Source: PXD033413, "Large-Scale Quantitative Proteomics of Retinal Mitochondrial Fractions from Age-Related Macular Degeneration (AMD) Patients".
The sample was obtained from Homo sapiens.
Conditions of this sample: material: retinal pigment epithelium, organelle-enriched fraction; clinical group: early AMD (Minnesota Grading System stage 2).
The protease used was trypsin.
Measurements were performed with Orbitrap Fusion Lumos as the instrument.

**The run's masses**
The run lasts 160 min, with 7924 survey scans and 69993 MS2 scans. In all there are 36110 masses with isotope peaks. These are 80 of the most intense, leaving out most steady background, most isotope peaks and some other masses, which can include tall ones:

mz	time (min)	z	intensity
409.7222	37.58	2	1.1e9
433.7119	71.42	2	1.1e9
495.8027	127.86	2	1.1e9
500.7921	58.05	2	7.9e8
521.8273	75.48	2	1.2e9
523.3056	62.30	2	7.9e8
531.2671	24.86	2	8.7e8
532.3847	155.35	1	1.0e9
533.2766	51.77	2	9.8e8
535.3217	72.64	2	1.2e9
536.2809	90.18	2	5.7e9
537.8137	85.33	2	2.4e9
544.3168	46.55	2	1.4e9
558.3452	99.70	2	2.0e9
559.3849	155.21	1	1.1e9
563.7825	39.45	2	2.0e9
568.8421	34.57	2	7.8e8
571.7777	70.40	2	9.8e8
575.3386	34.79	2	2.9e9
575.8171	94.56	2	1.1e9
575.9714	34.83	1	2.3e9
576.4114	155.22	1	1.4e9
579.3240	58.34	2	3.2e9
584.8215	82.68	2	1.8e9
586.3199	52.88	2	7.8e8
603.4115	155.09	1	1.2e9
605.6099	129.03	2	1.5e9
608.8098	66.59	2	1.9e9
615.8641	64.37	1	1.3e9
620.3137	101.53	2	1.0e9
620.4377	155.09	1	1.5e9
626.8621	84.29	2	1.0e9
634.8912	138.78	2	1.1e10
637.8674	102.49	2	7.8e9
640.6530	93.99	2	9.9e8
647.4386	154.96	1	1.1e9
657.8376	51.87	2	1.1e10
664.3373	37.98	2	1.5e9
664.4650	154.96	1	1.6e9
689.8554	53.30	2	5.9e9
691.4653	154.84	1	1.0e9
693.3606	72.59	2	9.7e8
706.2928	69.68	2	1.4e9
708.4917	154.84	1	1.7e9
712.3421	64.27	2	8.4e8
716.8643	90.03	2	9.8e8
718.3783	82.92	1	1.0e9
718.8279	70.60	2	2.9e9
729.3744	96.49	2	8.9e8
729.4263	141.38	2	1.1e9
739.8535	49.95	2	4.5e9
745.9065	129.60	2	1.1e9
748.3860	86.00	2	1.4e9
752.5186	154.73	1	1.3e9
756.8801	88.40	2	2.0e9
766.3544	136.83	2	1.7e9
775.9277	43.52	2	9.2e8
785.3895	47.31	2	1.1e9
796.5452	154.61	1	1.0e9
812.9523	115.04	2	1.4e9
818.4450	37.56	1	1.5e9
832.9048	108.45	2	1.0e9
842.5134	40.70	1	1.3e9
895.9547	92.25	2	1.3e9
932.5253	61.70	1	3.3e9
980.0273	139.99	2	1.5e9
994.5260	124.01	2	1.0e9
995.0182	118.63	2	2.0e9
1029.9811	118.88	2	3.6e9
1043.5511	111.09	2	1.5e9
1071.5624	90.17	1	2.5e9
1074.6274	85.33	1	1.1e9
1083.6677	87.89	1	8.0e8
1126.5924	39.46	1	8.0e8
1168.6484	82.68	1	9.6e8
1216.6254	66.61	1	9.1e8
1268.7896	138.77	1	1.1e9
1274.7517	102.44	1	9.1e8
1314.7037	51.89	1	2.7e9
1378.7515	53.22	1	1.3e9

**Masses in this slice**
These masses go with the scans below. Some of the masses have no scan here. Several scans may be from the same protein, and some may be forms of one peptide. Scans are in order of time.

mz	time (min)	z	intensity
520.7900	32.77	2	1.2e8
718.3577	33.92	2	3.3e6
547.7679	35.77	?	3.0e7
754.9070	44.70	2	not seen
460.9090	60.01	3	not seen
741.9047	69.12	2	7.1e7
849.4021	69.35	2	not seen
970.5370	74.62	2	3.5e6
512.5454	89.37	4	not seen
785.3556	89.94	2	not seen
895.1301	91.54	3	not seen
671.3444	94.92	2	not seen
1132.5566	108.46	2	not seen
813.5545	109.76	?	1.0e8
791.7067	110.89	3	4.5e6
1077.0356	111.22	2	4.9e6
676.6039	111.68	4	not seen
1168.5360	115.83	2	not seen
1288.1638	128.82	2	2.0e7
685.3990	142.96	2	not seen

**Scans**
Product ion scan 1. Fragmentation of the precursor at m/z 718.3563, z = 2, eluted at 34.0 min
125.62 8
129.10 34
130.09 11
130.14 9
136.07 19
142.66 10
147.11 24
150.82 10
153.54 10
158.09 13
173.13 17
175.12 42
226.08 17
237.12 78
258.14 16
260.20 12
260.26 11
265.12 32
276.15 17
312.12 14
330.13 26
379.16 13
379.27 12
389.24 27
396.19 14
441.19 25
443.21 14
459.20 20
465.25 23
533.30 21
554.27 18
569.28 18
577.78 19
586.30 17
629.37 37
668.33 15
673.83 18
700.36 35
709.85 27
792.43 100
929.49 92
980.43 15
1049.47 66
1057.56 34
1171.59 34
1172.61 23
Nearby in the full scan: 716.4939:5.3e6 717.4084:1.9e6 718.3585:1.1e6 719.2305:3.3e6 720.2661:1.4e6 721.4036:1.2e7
Peptide matches:
1) TYNQHYNNLLR: 99%
Peak annotations:
* 175.12 = y1
* 629.37 = y5
* 792.43 = y6
* 929.49 = y7
* 465.25 = y7++
* 1057.56 = y8
* 1171.59 = y9
* 586.30 = y9++
* 265.12 = b2
* 379.16 = b3
* 158.09 = y1-NH3
* 577.78 = y9-NH3++
* 237.12 = a2
* 709.85 = parent-NH3++
* 136.07 = Y immonium

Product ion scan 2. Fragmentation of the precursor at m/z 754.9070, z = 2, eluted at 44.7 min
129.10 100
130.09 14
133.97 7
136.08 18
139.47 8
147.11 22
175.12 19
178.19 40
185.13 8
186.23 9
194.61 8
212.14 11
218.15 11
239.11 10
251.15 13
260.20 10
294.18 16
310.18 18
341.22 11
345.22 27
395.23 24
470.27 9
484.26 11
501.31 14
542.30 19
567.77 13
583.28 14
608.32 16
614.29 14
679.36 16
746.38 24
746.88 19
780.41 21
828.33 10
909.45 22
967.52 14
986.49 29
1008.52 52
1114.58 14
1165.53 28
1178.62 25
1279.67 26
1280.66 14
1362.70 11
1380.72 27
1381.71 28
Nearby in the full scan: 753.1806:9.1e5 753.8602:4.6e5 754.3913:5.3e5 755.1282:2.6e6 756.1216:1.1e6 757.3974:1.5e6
Peptide matches:
1) KTTGIVETHFTFK: 99%
Peak annotations:
* 147.11 = y1
* 294.18 = y2
* 395.23 = y3
* 542.30 = y4
* 679.36 = y5
* 780.41 = y6
* 909.45 = y7
* 1008.52 = y8
* 1178.62 = y10
* 1279.67 = y11
* 1380.72 = y12
* 501.31 = b5
* 967.52 = b9
* 484.26 = b9++
* 1114.58 = b10
* 608.32 = b11++
* 1362.70 = b12
* 129.10 = y1-H2O
* 130.09 = y1-NH3
* 212.14 = b2-H2O
* 239.11 = int. TH
* 1381.71 = y12 iso1

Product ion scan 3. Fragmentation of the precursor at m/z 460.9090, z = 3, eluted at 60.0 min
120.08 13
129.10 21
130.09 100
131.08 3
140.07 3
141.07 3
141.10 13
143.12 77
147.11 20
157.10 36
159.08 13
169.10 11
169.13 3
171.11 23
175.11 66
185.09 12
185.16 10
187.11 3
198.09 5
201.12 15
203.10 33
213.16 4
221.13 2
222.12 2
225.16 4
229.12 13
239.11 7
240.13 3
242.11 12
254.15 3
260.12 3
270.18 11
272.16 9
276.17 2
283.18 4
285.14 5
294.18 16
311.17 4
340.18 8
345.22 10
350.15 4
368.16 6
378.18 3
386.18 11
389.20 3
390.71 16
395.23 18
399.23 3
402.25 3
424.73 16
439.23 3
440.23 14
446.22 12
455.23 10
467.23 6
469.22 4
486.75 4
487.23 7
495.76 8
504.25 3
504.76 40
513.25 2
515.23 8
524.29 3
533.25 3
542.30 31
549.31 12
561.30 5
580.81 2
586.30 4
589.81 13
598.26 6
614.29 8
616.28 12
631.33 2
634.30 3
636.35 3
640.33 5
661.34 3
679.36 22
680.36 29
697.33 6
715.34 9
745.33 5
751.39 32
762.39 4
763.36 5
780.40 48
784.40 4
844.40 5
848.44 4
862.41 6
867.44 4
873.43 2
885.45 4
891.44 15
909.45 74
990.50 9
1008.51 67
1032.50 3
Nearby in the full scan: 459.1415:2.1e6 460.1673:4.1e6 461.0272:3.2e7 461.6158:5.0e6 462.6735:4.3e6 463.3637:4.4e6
Relative to scan 2, this peptide measures about 128.09 Da lighter. Recurring here: scan 2's y1, y2, y3, y4, y5, y6, y7 and y8.
Peptide matches:
1) TTGIVETHFTFK: 99%
Peak annotations:
* 147.11 = y1
* 294.18 = y2
* 395.23 = y3
* 542.30 = y4
* 679.36 = y5
* 340.18 = y5++
* 780.40 = y6
* 390.71 = y6++
* 909.45 = y7
* 455.23 = y7++
* 1008.51 = y8
* 504.76 = y8++
* 561.30 = y9++
* 589.81 = y10++
* 640.33 = y11++
* 203.10 = b2
* 260.12 = b3
* 129.10 = y1-H2O
* 130.09 = y1-NH3
* 276.17 = y2-H2O
* 524.29 = y4-H2O
* 661.34 = y5-H2O
* 762.39 = y6-H2O
* 891.44 = y7-H2O
* 446.22 = y7-H2O++
* 990.50 = y8-H2O
* 495.76 = y8-H2O++
* 580.81 = y10-H2O++
* 631.33 = y11-H2O++
* 185.09 = b2-H2O
* 242.11 = b3-H2O
* 175.11 = a2
* 131.08 = int. TG-CO
* 141.07 = int. TG-H2O
* 143.12 = int. GI-CO
* 159.08 = int. TG
* 171.11 = int. GI
* 185.16 = int. IV-CO
* 201.12 = int. VE-CO
* 213.16 = int. IV
* 229.12 = int. VE
* 239.11 = int. TH
* 254.15 = int. TGI-H2O
* 270.18 = int. GIV
* 272.16 = int. TGI
* 285.14 = int. HF
* 350.15 = int. ETH-H2O
* 368.16 = int. ETH
* 386.18 = int. THF
* 399.23 = int. GIVE
* 467.23 = int. VETH
* 515.23 = int. ETHF
* 533.25 = int. HFTF
* 120.08 = F immonium
Likely interfering peptide: APAMFNIR, 2+, precursor 460.24. Ions: b2 169.10, b3 240.13, y3 402.25, y4 549.31, y5 680.36, y6 751.39, y7 848.44

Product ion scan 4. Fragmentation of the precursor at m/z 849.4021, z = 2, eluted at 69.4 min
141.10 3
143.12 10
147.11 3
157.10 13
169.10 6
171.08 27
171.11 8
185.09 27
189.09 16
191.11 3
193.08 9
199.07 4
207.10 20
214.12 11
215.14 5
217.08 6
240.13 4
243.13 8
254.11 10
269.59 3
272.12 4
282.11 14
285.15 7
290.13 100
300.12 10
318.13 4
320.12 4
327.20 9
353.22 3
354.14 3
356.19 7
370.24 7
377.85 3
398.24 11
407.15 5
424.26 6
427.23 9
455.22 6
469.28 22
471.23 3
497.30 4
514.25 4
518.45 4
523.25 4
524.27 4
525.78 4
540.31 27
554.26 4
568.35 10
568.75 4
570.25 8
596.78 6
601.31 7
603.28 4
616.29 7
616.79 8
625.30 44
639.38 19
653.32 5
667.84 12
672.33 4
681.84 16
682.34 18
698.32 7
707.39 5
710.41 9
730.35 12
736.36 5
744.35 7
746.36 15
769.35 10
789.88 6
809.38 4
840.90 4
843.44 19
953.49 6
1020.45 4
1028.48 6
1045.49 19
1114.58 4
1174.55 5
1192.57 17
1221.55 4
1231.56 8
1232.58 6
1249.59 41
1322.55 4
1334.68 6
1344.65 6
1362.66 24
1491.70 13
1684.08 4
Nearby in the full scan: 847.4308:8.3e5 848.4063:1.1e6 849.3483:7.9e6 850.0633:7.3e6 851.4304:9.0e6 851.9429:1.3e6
Peptide matches:
1) KTFSHELSDFGLEST: 99%
Peak annotations:
* 207.10 = y2
* 601.31 = b5
* 730.35 = b6
* 843.44 = b7
* 1045.49 = b9
* 523.25 = b9++
* 1192.57 = b10
* 596.78 = b10++
* 1249.59 = b11
* 625.30 = b11++
* 1362.66 = b12
* 681.84 = b12++
* 1491.70 = b13
* 746.36 = b13++
* 789.88 = b14++
* 189.09 = y2-H2O
* 318.13 = y3-H2O
* 1028.48 = b9-NH3
* 514.25 = b9-H2O++
* 1174.55 = b10-H2O
* 616.29 = b11-H2O++
* 1334.68 = a12
* 840.90 = parent-NH3++
* 354.14 = int. SHE
* 407.15 = int. SDFG
* 616.79 = b11-H2O++ iso1
* 682.34 = b12++ iso1

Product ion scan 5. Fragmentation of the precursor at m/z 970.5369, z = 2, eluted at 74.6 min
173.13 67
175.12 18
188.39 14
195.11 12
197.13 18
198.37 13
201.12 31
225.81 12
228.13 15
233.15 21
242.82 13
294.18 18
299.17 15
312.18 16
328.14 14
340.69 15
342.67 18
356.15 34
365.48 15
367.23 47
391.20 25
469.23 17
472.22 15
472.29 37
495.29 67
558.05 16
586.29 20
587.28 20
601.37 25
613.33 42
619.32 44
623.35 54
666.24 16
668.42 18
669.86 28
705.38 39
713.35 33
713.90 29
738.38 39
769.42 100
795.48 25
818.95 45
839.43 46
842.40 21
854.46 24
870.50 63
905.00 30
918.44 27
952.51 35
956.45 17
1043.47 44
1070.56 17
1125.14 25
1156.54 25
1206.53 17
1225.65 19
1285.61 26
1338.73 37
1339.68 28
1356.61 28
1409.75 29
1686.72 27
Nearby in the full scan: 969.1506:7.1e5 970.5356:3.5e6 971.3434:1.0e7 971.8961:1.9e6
Peptide matches:
1) KQSKPVTTPEEIAQVATI: 99%
Peak annotations:
* 233.15 = y2
* 1070.56 = y10
* 472.29 = b4
* 668.42 = b6
* 870.50 = b8
* 1225.65 = b11
* 613.33 = b11++
* 1338.73 = b12
* 669.86 = b12++
* 1409.75 = b13
* 705.38 = b13++
* 769.42 = b14++
* 818.95 = b15++
* 854.46 = b16++
* 905.00 = b17++
* 299.17 = int. AQV
* 356.15 = int. PEE
* 469.23 = int. PEEI

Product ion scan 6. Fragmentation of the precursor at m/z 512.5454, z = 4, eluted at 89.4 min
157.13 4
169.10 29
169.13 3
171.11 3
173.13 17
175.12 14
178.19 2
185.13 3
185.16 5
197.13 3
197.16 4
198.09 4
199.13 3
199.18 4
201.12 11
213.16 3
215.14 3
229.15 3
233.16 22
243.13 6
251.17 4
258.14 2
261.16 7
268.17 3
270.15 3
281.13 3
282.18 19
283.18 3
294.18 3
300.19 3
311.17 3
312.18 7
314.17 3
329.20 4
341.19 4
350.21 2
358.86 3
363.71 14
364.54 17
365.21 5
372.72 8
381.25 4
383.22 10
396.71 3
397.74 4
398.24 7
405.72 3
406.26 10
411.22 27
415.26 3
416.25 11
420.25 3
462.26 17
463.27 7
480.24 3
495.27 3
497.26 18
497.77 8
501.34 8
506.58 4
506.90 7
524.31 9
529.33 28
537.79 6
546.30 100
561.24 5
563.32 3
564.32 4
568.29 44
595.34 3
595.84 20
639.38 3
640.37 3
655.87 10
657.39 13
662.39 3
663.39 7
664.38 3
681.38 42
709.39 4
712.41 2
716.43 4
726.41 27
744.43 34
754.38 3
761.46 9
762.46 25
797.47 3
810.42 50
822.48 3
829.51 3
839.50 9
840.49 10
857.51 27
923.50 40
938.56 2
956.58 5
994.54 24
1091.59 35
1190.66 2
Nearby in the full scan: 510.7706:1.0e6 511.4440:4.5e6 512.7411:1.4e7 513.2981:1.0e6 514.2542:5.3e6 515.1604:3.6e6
Peptide matches:
1) KISSIQSIVPALEIANAHR: 99%
Peak annotations:
* 175.12 = y1
* 312.18 = y2
* 497.26 = y4
* 568.29 = y5
* 681.38 = y6
* 341.19 = y6++
* 810.42 = y7
* 405.72 = y7++
* 923.50 = y8
* 462.26 = y8++
* 994.54 = y9
* 497.77 = y9++
* 1091.59 = y10
* 546.30 = y10++
* 364.54 = y10+++
* 1190.66 = y11
* 595.84 = y11++
* 640.37 = y18+++
* 416.25 = b4
* 529.33 = b5
* 657.39 = b6
* 329.20 = b6++
* 744.43 = b7
* 372.72 = b7++
* 857.51 = b8
* 956.58 = b9
* 480.24 = y4-NH3
* 396.71 = y7-H2O++
* 537.79 = y10-NH3++
* 398.24 = b4-H2O
* 639.38 = b6-H2O
* 726.41 = b7-H2O
* 363.71 = b7-H2O++
* 839.50 = b8-H2O
* 840.49 = b8-NH3
* 420.25 = b8-H2O++
* 938.56 = b9-H2O
* 501.34 = a5
* 716.43 = a7
* 829.51 = a8
* 157.13 = int. AL-CO
* 169.10 = int. PA
* 169.13 = int. VP-CO
* 173.13 = int. IS-CO
* 185.13 = int. AL
* 185.16 = int. IV-CO
* 197.13 = int. VP
* 201.12 = int. IS
* 213.16 = int. IV
* 215.14 = int. LE-CO
* 243.13 = int. LE
* 268.17 = int. VPA
* 282.18 = int. PAL
* 300.19 = int. SIV
* 314.17 = int. ALE
* 381.25 = int. IVPA
* 411.22 = int. PALE
* 524.31 = int. PALEI
* 595.34 = int. PALEIA

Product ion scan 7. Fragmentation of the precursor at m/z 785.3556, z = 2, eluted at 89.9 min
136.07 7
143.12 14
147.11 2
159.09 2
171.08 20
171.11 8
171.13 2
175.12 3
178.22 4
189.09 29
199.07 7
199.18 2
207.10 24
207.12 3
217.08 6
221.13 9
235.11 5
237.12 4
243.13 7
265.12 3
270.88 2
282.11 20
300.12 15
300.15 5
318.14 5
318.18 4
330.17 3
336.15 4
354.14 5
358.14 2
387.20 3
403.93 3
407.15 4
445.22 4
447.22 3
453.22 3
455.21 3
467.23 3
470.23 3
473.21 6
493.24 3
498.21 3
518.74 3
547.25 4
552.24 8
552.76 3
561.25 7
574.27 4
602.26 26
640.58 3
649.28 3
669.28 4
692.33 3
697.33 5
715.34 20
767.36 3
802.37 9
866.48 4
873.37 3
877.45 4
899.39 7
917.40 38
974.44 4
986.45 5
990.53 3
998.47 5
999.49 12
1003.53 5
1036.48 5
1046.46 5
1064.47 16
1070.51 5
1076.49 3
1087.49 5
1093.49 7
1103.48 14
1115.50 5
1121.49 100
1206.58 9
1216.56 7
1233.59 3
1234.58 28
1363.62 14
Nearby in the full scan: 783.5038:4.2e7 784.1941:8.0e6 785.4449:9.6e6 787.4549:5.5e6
Against scan 4, the neutral mass is about 128.09 Da lighter. The peaks in common include scan 4's y2. Shifted by that mass: that scan's b5 to 473.21 (b4 here), b6 to 602.26 (b5 here), b7 to 715.34 (b6 here), b9 to 917.40 (b8 here), b10 to 1064.47 (b9 here).
Peptide matches:
1) TFSHELSDFGLEST: 99%
Peak annotations:
* 207.10 = y2
* 336.15 = b3
* 473.21 = b4
* 602.26 = b5
* 715.34 = b6
* 802.37 = b7
* 917.40 = b8
* 1064.47 = b9
* 1121.49 = b10
* 561.25 = b10++
* 1234.58 = b11
* 1363.62 = b12
* 189.09 = y2-H2O
* 455.21 = b4-H2O
* 697.33 = b6-H2O
* 899.39 = b8-H2O
* 1046.46 = b9-H2O
* 1103.48 = b10-H2O
* 552.24 = b10-H2O++
* 1216.56 = b11-H2O
* 221.13 = a2
* 445.22 = a4
* 1093.49 = a10
* 1206.58 = a11
* 143.12 = int. GL-CO
* 171.11 = int. GL
* 199.07 = int. ES-H2O
* 217.08 = int. ES
* 235.11 = int. FS
* 243.13 = int. EL
* 300.15 = int. GLE
* 318.18 = int. FGL
* 330.17 = int. ELS
* 354.14 = int. SHE
* 407.15 = int. SDFG
* 447.22 = int. FGLE
* 467.23 = int. SHEL

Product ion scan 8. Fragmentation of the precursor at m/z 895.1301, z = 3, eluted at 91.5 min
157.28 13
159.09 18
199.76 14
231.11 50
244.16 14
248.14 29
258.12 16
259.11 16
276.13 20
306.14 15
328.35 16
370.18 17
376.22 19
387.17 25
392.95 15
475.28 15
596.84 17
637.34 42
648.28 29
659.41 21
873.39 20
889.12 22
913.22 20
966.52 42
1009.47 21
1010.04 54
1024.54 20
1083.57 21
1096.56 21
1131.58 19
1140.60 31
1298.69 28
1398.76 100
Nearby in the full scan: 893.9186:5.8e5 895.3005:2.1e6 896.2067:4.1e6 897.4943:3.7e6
Peptide matches:
1) QFQNFSPTVVHPGDLQTQLAVQTK: 90%
Peak annotations:
* 376.22 = y3
* 475.28 = y4
* 659.41 = y6
* 1398.76 = y13
* 966.52 = y18++
* 1010.04 = y19++
* 1083.57 = y20++
* 1140.60 = y21++
* 276.13 = b2
* 1131.58 = y21-H2O++
* 258.12 = b2-H2O
* 259.11 = b2-NH3
* 387.17 = b3-NH3
* 648.28 = b5-NH3
* 1096.56 = b20-NH3++
* 248.14 = a2
* 889.12 = parent-H2O+++

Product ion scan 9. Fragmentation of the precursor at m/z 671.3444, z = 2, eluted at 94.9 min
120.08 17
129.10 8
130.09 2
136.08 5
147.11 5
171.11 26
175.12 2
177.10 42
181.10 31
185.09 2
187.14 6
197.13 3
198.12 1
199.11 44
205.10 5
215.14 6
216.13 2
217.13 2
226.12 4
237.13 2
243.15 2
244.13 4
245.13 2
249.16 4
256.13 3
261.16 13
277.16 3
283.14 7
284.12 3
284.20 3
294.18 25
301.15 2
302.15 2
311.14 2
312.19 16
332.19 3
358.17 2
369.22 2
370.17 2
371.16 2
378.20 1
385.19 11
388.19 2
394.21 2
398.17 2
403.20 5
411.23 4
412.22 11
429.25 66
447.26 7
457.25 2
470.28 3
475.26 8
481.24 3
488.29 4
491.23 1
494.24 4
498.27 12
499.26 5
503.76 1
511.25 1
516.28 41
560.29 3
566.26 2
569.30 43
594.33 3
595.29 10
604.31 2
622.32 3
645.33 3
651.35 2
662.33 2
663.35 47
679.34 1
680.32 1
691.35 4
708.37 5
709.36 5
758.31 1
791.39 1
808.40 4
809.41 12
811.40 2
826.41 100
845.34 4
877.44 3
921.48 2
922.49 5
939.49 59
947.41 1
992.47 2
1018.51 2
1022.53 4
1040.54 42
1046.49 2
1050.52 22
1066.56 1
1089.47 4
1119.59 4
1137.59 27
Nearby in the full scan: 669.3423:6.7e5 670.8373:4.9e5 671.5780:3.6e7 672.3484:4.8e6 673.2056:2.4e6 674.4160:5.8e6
Peptide matches:
1) GFPTIYFSPANK: 99%
Peak annotations:
* 147.11 = y1
* 261.16 = y2
* 332.19 = y3
* 429.25 = y4
* 663.35 = y6
* 939.49 = y8
* 1040.54 = y9
* 1137.59 = y10
* 569.30 = y10++
* 205.10 = b2
* 302.15 = b3
* 403.20 = b4
* 516.28 = b5
* 679.34 = b6
* 826.41 = b7
* 129.10 = y1-H2O
* 130.09 = y1-NH3
* 243.15 = y2-H2O
* 244.13 = y2-NH3
* 411.23 = y4-H2O
* 412.22 = y4-NH3
* 645.33 = y6-H2O
* 921.48 = y8-H2O
* 1022.53 = y9-H2O
* 1119.59 = y10-H2O
* 560.29 = y10-H2O++
* 385.19 = b4-H2O
* 498.27 = b5-H2O
* 808.40 = b7-H2O
* 177.10 = a2
* 488.29 = a5
* 651.35 = a6
* 662.33 = parent-H2O++
* 171.11 = int. PT-CO
* 181.10 = int. PT-H2O
* 185.09 = int. SP
* 187.14 = int. TI-CO
* 197.13 = int. TI-H2O
* 199.11 = int. PT
* 215.14 = int. TI
* 217.13 = int. FP-CO
* 245.13 = int. FP
* 249.16 = int. IY-CO
* 256.13 = int. SPA
* 277.16 = int. IY
* 283.14 = int. PAN
* 294.18 = int. PTI-H2O
* 311.14 = int. YF
* 312.19 = int. PTI
* 370.17 = int. SPAN
* 378.20 = int. TIY
* 398.17 = int. YFS
* 475.26 = int. PTIY
* 511.25 = int. IYFS
* 622.32 = int. PTIYF
* 709.36 = int. PTIYFS
* 120.08 = F immonium
* 136.08 = Y immonium

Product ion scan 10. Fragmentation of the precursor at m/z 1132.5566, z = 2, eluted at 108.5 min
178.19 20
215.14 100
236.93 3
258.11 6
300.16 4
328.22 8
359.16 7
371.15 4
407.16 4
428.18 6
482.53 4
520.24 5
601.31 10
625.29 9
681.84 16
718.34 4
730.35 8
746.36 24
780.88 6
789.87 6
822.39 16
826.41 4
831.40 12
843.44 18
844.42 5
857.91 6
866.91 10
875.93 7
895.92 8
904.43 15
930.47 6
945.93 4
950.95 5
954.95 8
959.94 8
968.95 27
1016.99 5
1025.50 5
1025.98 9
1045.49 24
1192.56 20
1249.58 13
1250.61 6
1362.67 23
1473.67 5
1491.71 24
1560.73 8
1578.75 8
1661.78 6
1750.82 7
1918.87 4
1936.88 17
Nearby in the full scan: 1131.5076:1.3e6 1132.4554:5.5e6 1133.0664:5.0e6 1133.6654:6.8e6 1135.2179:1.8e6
Compared with scan 4, this peptide measures about 566.31 Da heavier. Recurring here: that scan's b10, b11, b11++, b12, b12++, b13, b13++ and b14++.
Peptide matches:
1) KTFSHELSDFGLESTAGEIPV: 99%
Peak annotations:
* 215.14 = y2
* 328.22 = y3
* 601.31 = b5
* 730.35 = b6
* 843.44 = b7
* 930.47 = b8
* 1045.49 = b9
* 1192.56 = b10
* 1249.58 = b11
* 625.29 = b11++
* 1362.67 = b12
* 681.84 = b12++
* 1491.71 = b13
* 746.36 = b13++
* 1578.75 = b14
* 789.87 = b14++
* 1750.82 = b16
* 875.93 = b16++
* 904.43 = b17++
* 1936.88 = b18
* 968.95 = b18++
* 1025.50 = b19++
* 826.41 = b7-NH3
* 1560.73 = b14-H2O
* 780.88 = b14-H2O++
* 1661.78 = b15-H2O
* 831.40 = b15-H2O++
* 866.91 = b16-H2O++
* 895.92 = b17-NH3++
* 1918.87 = b18-H2O
* 959.94 = b18-H2O++
* 1016.99 = b19-NH3++
* 258.11 = int. AGE
* 300.16 = int. GLE
* 359.16 = int. TAGE
* 407.16 = int. SDFG

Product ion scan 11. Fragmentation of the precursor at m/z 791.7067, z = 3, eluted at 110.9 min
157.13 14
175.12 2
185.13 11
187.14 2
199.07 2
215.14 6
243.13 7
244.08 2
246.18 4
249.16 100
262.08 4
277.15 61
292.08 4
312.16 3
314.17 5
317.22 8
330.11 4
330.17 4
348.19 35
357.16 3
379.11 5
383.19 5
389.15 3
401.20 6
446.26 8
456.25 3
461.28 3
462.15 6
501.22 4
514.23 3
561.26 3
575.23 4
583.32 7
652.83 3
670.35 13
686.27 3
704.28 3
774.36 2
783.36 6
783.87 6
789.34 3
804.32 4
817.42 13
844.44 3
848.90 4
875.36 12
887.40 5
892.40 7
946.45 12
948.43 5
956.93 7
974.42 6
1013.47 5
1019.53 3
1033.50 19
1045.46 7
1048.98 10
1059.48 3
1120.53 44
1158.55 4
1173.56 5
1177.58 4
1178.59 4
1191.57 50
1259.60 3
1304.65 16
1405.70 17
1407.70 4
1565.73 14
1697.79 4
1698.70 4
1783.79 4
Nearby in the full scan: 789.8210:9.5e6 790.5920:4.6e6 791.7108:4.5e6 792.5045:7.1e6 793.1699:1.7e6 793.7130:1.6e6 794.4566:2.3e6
Peptide matches:
1) YLALESMC[Carbamidomethyl]TLASSEFSHEAVK: 99%
Peak annotations:
* 246.18 = y2
* 317.22 = y3
* 446.26 = y4
* 583.32 = y5
* 670.35 = y6
* 817.42 = y7
* 1033.50 = y9
* 1120.53 = y10
* 1191.57 = y11
* 1304.65 = y12
* 652.83 = y12++
* 1405.70 = y13
* 1565.73 = y14
* 848.90 = y15++
* 1783.79 = y16
* 892.40 = y16++
* 956.93 = y17++
* 1013.47 = y18++
* 1048.98 = y19++
* 277.15 = b2
* 348.19 = b3
* 461.28 = b4
* 1173.56 = y11-H2O
* 774.36 = y14-H2O++
* 249.16 = a2
* 157.13 = int. LA-CO
* 185.13 = int. LA
* 187.14 = int. TL-CO
* 215.14 = int. TL
* 243.13 = int. LE
* 244.08 = int. C[Carbamidomethyl]T-H2O
* 262.08 = int. C[Carbamidomethyl]T
* 312.16 = int. LES-H2O
* 314.17 = int. ALE
* 330.17 = int. LES
* 379.11 = int. SMC[Carbamidomethyl]
* 401.20 = int. ALES

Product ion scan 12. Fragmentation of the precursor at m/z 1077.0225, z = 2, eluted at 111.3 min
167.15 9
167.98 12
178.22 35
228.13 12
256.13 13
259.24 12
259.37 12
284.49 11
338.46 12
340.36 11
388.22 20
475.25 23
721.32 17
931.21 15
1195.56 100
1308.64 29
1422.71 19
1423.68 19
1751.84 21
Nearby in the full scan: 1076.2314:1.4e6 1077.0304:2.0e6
Peptide matches:
1) SSVQTDINLPYLTMDSSGPK: 90%
Peak annotations:
* 388.22 = y4
* 475.25 = y5
* 721.32 = y7
* 1195.56 = y11
* 1308.64 = y12
* 1422.71 = y13
* 1751.84 = y16
* 256.13 = b3-H2O
* 228.13 = int. VQ

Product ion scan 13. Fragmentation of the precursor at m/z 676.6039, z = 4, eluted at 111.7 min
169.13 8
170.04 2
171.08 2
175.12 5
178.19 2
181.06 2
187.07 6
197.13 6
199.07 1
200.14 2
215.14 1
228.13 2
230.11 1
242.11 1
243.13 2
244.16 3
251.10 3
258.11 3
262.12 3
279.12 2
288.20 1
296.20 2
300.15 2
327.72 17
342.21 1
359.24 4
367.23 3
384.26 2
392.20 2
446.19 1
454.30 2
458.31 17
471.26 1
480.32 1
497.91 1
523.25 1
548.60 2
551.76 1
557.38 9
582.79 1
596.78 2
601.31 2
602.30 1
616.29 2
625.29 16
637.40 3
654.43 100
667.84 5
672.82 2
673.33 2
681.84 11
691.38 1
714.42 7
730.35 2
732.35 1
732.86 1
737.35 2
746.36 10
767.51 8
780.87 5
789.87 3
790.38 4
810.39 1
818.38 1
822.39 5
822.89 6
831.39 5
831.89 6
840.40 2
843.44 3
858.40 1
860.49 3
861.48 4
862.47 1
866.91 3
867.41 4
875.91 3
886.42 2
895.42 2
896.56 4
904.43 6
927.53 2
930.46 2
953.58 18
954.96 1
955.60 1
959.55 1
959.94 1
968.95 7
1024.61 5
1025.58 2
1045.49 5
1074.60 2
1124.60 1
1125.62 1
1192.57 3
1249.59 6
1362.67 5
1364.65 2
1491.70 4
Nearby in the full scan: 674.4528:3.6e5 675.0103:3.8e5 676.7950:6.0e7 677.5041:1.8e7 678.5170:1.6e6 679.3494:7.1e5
Compared with scan 10, this peptide measures about 439.29 Da heavier. Shared peaks include that scan's b12, b12++, b13, b13++, b14++, b16++, b17++ and b18++. Moved by the same mass: that scan's y2 to 654.43 (y6 here), y3 to 767.51 (y7 here).
Peptide matches:
1) KTFSHELSDFGLESTAGEIPVVAIR: 99%
Peak annotations:
* 175.12 = y1
* 288.20 = y2
* 359.24 = y3
* 458.31 = y4
* 557.38 = y5
* 654.43 = y6
* 327.72 = y6++
* 767.51 = y7
* 384.26 = y7++
* 896.56 = y8
* 953.58 = y9
* 1024.61 = y10
* 601.31 = b5
* 730.35 = b6
* 843.44 = b7
* 930.46 = b8
* 1045.49 = b9
* 523.25 = b9++
* 1192.57 = b10
* 596.78 = b10++
* 1249.59 = b11
* 625.29 = b11++
* 1362.67 = b12
* 681.84 = b12++
* 1491.70 = b13
* 746.36 = b13++
* 497.91 = b13+++
* 789.87 = b14++
* 840.40 = b15++
* 875.91 = b16++
* 904.43 = b17++
* 968.95 = b18++
* 342.21 = y3-NH3
* 637.40 = y6-NH3
* 616.29 = b11-H2O++
* 673.33 = b12-NH3++
* 737.35 = b13-H2O++
* 780.87 = b14-H2O++
* 831.39 = b15-H2O++
* 831.89 = b15-NH3++
* 866.91 = b16-H2O++
* 895.42 = b17-H2O++
* 959.94 = b18-H2O++
* 169.13 = int. PV-CO
* 187.07 = int. GE
* 197.13 = int. PV
* 215.14 = int. EL-CO
* 230.11 = int. TAG
* 243.13 = int. EL
* 258.11 = int. AGE
* 296.20 = int. PVV
* 300.15 = int. GLE
* 367.23 = int. PVVA
* 480.32 = int. PVVAI
* 790.38 = b14++ iso1
* 867.41 = b16-H2O++ iso1

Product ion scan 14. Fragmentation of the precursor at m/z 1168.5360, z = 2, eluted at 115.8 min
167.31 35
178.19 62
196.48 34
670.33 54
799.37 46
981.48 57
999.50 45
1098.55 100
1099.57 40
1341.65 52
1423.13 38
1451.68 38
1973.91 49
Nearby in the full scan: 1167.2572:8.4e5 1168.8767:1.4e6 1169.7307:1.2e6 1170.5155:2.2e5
Peptide matches:
1) FAHTNVESLVNEYDDNGEGII: 90%
Peak annotations:
* 670.33 = b6
* 799.37 = b7
* 999.50 = b9
* 1098.55 = b10
* 1341.65 = b12
* 981.48 = b9-H2O

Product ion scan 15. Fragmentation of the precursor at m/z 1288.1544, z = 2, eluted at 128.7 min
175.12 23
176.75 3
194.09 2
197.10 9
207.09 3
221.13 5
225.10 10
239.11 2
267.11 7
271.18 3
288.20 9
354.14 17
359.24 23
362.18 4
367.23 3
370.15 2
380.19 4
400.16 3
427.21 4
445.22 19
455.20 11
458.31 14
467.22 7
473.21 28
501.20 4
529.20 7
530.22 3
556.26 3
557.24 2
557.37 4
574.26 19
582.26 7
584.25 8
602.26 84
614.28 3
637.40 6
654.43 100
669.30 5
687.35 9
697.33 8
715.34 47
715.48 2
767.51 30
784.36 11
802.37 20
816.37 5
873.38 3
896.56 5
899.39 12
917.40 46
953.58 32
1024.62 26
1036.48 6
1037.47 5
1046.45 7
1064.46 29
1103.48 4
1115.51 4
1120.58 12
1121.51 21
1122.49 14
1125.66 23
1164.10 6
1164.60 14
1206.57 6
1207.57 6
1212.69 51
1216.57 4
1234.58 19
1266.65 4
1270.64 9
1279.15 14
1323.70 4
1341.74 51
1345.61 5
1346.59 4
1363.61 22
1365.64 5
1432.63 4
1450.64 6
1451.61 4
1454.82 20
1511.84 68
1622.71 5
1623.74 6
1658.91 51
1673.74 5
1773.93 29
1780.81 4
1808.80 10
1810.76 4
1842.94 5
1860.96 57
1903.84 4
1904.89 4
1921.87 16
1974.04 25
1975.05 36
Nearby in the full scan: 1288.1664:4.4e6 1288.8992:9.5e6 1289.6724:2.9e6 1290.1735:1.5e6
Against scan 13, this peptide measures about 128.09 Da lighter. Shared peaks include scan 13's y3, y4, y5, y6, y7, y8, y9 and y10. Shifted by that mass: scan 13's b5 to 473.21 (b4 here), b6 to 602.26 (b5 here), b7 to 715.34 (b6 here), b8 to 802.37 (b7 here), b9 to 917.40 (b8 here).
Peptide matches:
1) TFSHELSDFGLESTAGEIPVVAIR: 99%
Peak annotations:
* 175.12 = y1
* 288.20 = y2
* 359.24 = y3
* 458.31 = y4
* 557.37 = y5
* 654.43 = y6
* 767.51 = y7
* 896.56 = y8
* 953.58 = y9
* 1024.62 = y10
* 1125.66 = y11
* 1212.69 = y12
* 1341.74 = y13
* 1454.82 = y14
* 1511.84 = y15
* 1658.91 = y16
* 1773.93 = y17
* 1860.96 = y18
* 1974.04 = y19
* 1120.58 = y21++
* 1164.10 = y22++
* 473.21 = b4
* 602.26 = b5
* 715.34 = b6
* 802.37 = b7
* 917.40 = b8
* 1064.46 = b9
* 1234.58 = b11
* 1363.61 = b12
* 1450.64 = b13
* 1808.80 = b17
* 1921.87 = b18
* 271.18 = y2-NH3
* 637.40 = y6-NH3
* 1842.94 = y18-H2O
* 455.20 = b4-H2O
* 584.25 = b5-H2O
* 697.33 = b6-H2O
* 784.36 = b7-H2O
* 899.39 = b8-H2O
* 1046.45 = b9-H2O
* 1103.48 = b10-H2O
* 1216.57 = b11-H2O
* 1345.61 = b12-H2O
* 1432.63 = b13-H2O
* 221.13 = a2
* 445.22 = a4
* 574.26 = a5
* 687.35 = a6
* 1036.48 = a9
* 1279.15 = parent-H2O++
* 197.10 = int. SH-CO
* 207.09 = int. SH-H2O
* 225.10 = int. SH
* 239.11 = int. HE-CO
* 267.11 = int. HE
* 354.14 = int. SHE
* 362.18 = int. HEL-H2O
* 367.23 = int. PVVA
* 380.19 = int. HEL
* 467.22 = int. SHEL
* 1164.60 = y22++ iso1
* 1975.05 = y19 iso1

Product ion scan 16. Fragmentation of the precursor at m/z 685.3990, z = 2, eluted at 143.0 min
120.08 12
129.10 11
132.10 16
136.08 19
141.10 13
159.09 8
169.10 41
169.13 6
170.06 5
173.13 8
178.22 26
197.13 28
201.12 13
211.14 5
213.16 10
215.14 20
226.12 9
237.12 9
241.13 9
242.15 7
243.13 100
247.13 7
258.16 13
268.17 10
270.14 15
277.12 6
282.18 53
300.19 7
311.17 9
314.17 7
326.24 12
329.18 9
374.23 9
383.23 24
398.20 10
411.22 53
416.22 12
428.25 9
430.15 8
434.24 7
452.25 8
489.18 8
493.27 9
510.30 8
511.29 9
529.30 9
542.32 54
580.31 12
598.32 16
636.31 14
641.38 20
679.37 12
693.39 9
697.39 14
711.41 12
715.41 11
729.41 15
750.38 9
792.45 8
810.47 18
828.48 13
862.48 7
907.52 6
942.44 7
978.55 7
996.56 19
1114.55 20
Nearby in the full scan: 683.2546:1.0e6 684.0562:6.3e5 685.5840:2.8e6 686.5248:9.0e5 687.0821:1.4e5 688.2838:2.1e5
Peptide matches:
1) ISSIQSIVPALEI: 99%
Peak annotations:
* 132.10 = y1
* 374.23 = y3
* 542.32 = y5
* 641.38 = y6
* 201.12 = b2
* 529.30 = b5
* 729.41 = b7
* 828.48 = b8
* 996.56 = b10
* 243.13 = y2-H2O
* 270.14 = b3-H2O
* 383.23 = b4-H2O
* 511.29 = b5-H2O
* 598.32 = b6-H2O
* 711.41 = b7-H2O
* 810.47 = b8-H2O
* 907.52 = b9-H2O
* 978.55 = b10-H2O
* 173.13 = a2
* 268.17 = int. VPA
* 282.18 = int. PAL
* 300.19 = int. SIV
* 311.17 = int. SIQ-H2O
* 314.17 = int. ALE
* 329.18 = int. SIQ
* 411.22 = int. PALE
* 416.22 = int. SSIQ
* 428.25 = int. QSIV

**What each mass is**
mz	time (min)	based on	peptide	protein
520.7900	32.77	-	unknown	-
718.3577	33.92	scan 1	TYNQHYNNLLR	STING1
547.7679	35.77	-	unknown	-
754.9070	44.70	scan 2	KTTGIVETHFTFK	GNAI2 (or a close relative)
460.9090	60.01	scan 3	TTGIVETHFTFK	GNAI2 (or a close relative)
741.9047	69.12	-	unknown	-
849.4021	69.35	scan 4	KTFSHELSDFGLEST	PDIA3
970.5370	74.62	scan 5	KQSKPVTTPEEIAQVATI	HSPD1
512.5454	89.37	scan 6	KISSIQSIVPALEIANAHR	HSPD1
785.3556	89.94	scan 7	TFSHELSDFGLEST	PDIA3
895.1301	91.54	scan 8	QFQNFSPTVVHPGDLQTQLAVQTK	AP2A1
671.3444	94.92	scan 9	GFPTIYFSPANK	PDIA3
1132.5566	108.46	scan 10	KTFSHELSDFGLESTAGEIPV	PDIA3
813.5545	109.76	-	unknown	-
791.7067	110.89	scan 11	YLALESMC[Carbamidomethyl]TLASSEFSHEAVK	AP2A1 (or a close relative)
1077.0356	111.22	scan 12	SSVQTDINLPYLTMDSSGPK	HSPA9
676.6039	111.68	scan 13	KTFSHELSDFGLESTAGEIPVVAIR	PDIA3
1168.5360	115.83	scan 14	FAHTNVESLVNEYDDNGEGII	PDIA3
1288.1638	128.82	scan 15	TFSHELSDFGLESTAGEIPVVAIR	PDIA3
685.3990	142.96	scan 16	ISSIQSIVPALEI	HSPD1

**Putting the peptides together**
- Scans 2 and 3: 2 peptides of Guanine nucleotide-binding protein G(i) subunit alpha-2 (GNAI2, P04899). These scans cover residues 181-193 of its 355 residues. Each could also come from a close relative.
- Scans 4, 7, 9, 10, 13, 14 and 15: 7 peptides of Protein disulfide-isomerase A3 (PDIA3, P30101). These scans cover residues 184-204, 305-329 and 449-460 of its 505 residues.
- Scans 5, 6 and 16: 3 peptides of 60 kDa heat shock protein, mitochondrial (HSPD1, P10809). These scans cover residues 157-174 and 250-268 of its 573 residues.
- Scans 8 and 11: 2 peptides of AP-2 complex subunit alpha-1 (AP2A1, O95782). These scans cover residues 347-367 and 787-810 of its 977 residues. 1 of the peptides could also come from a close relative.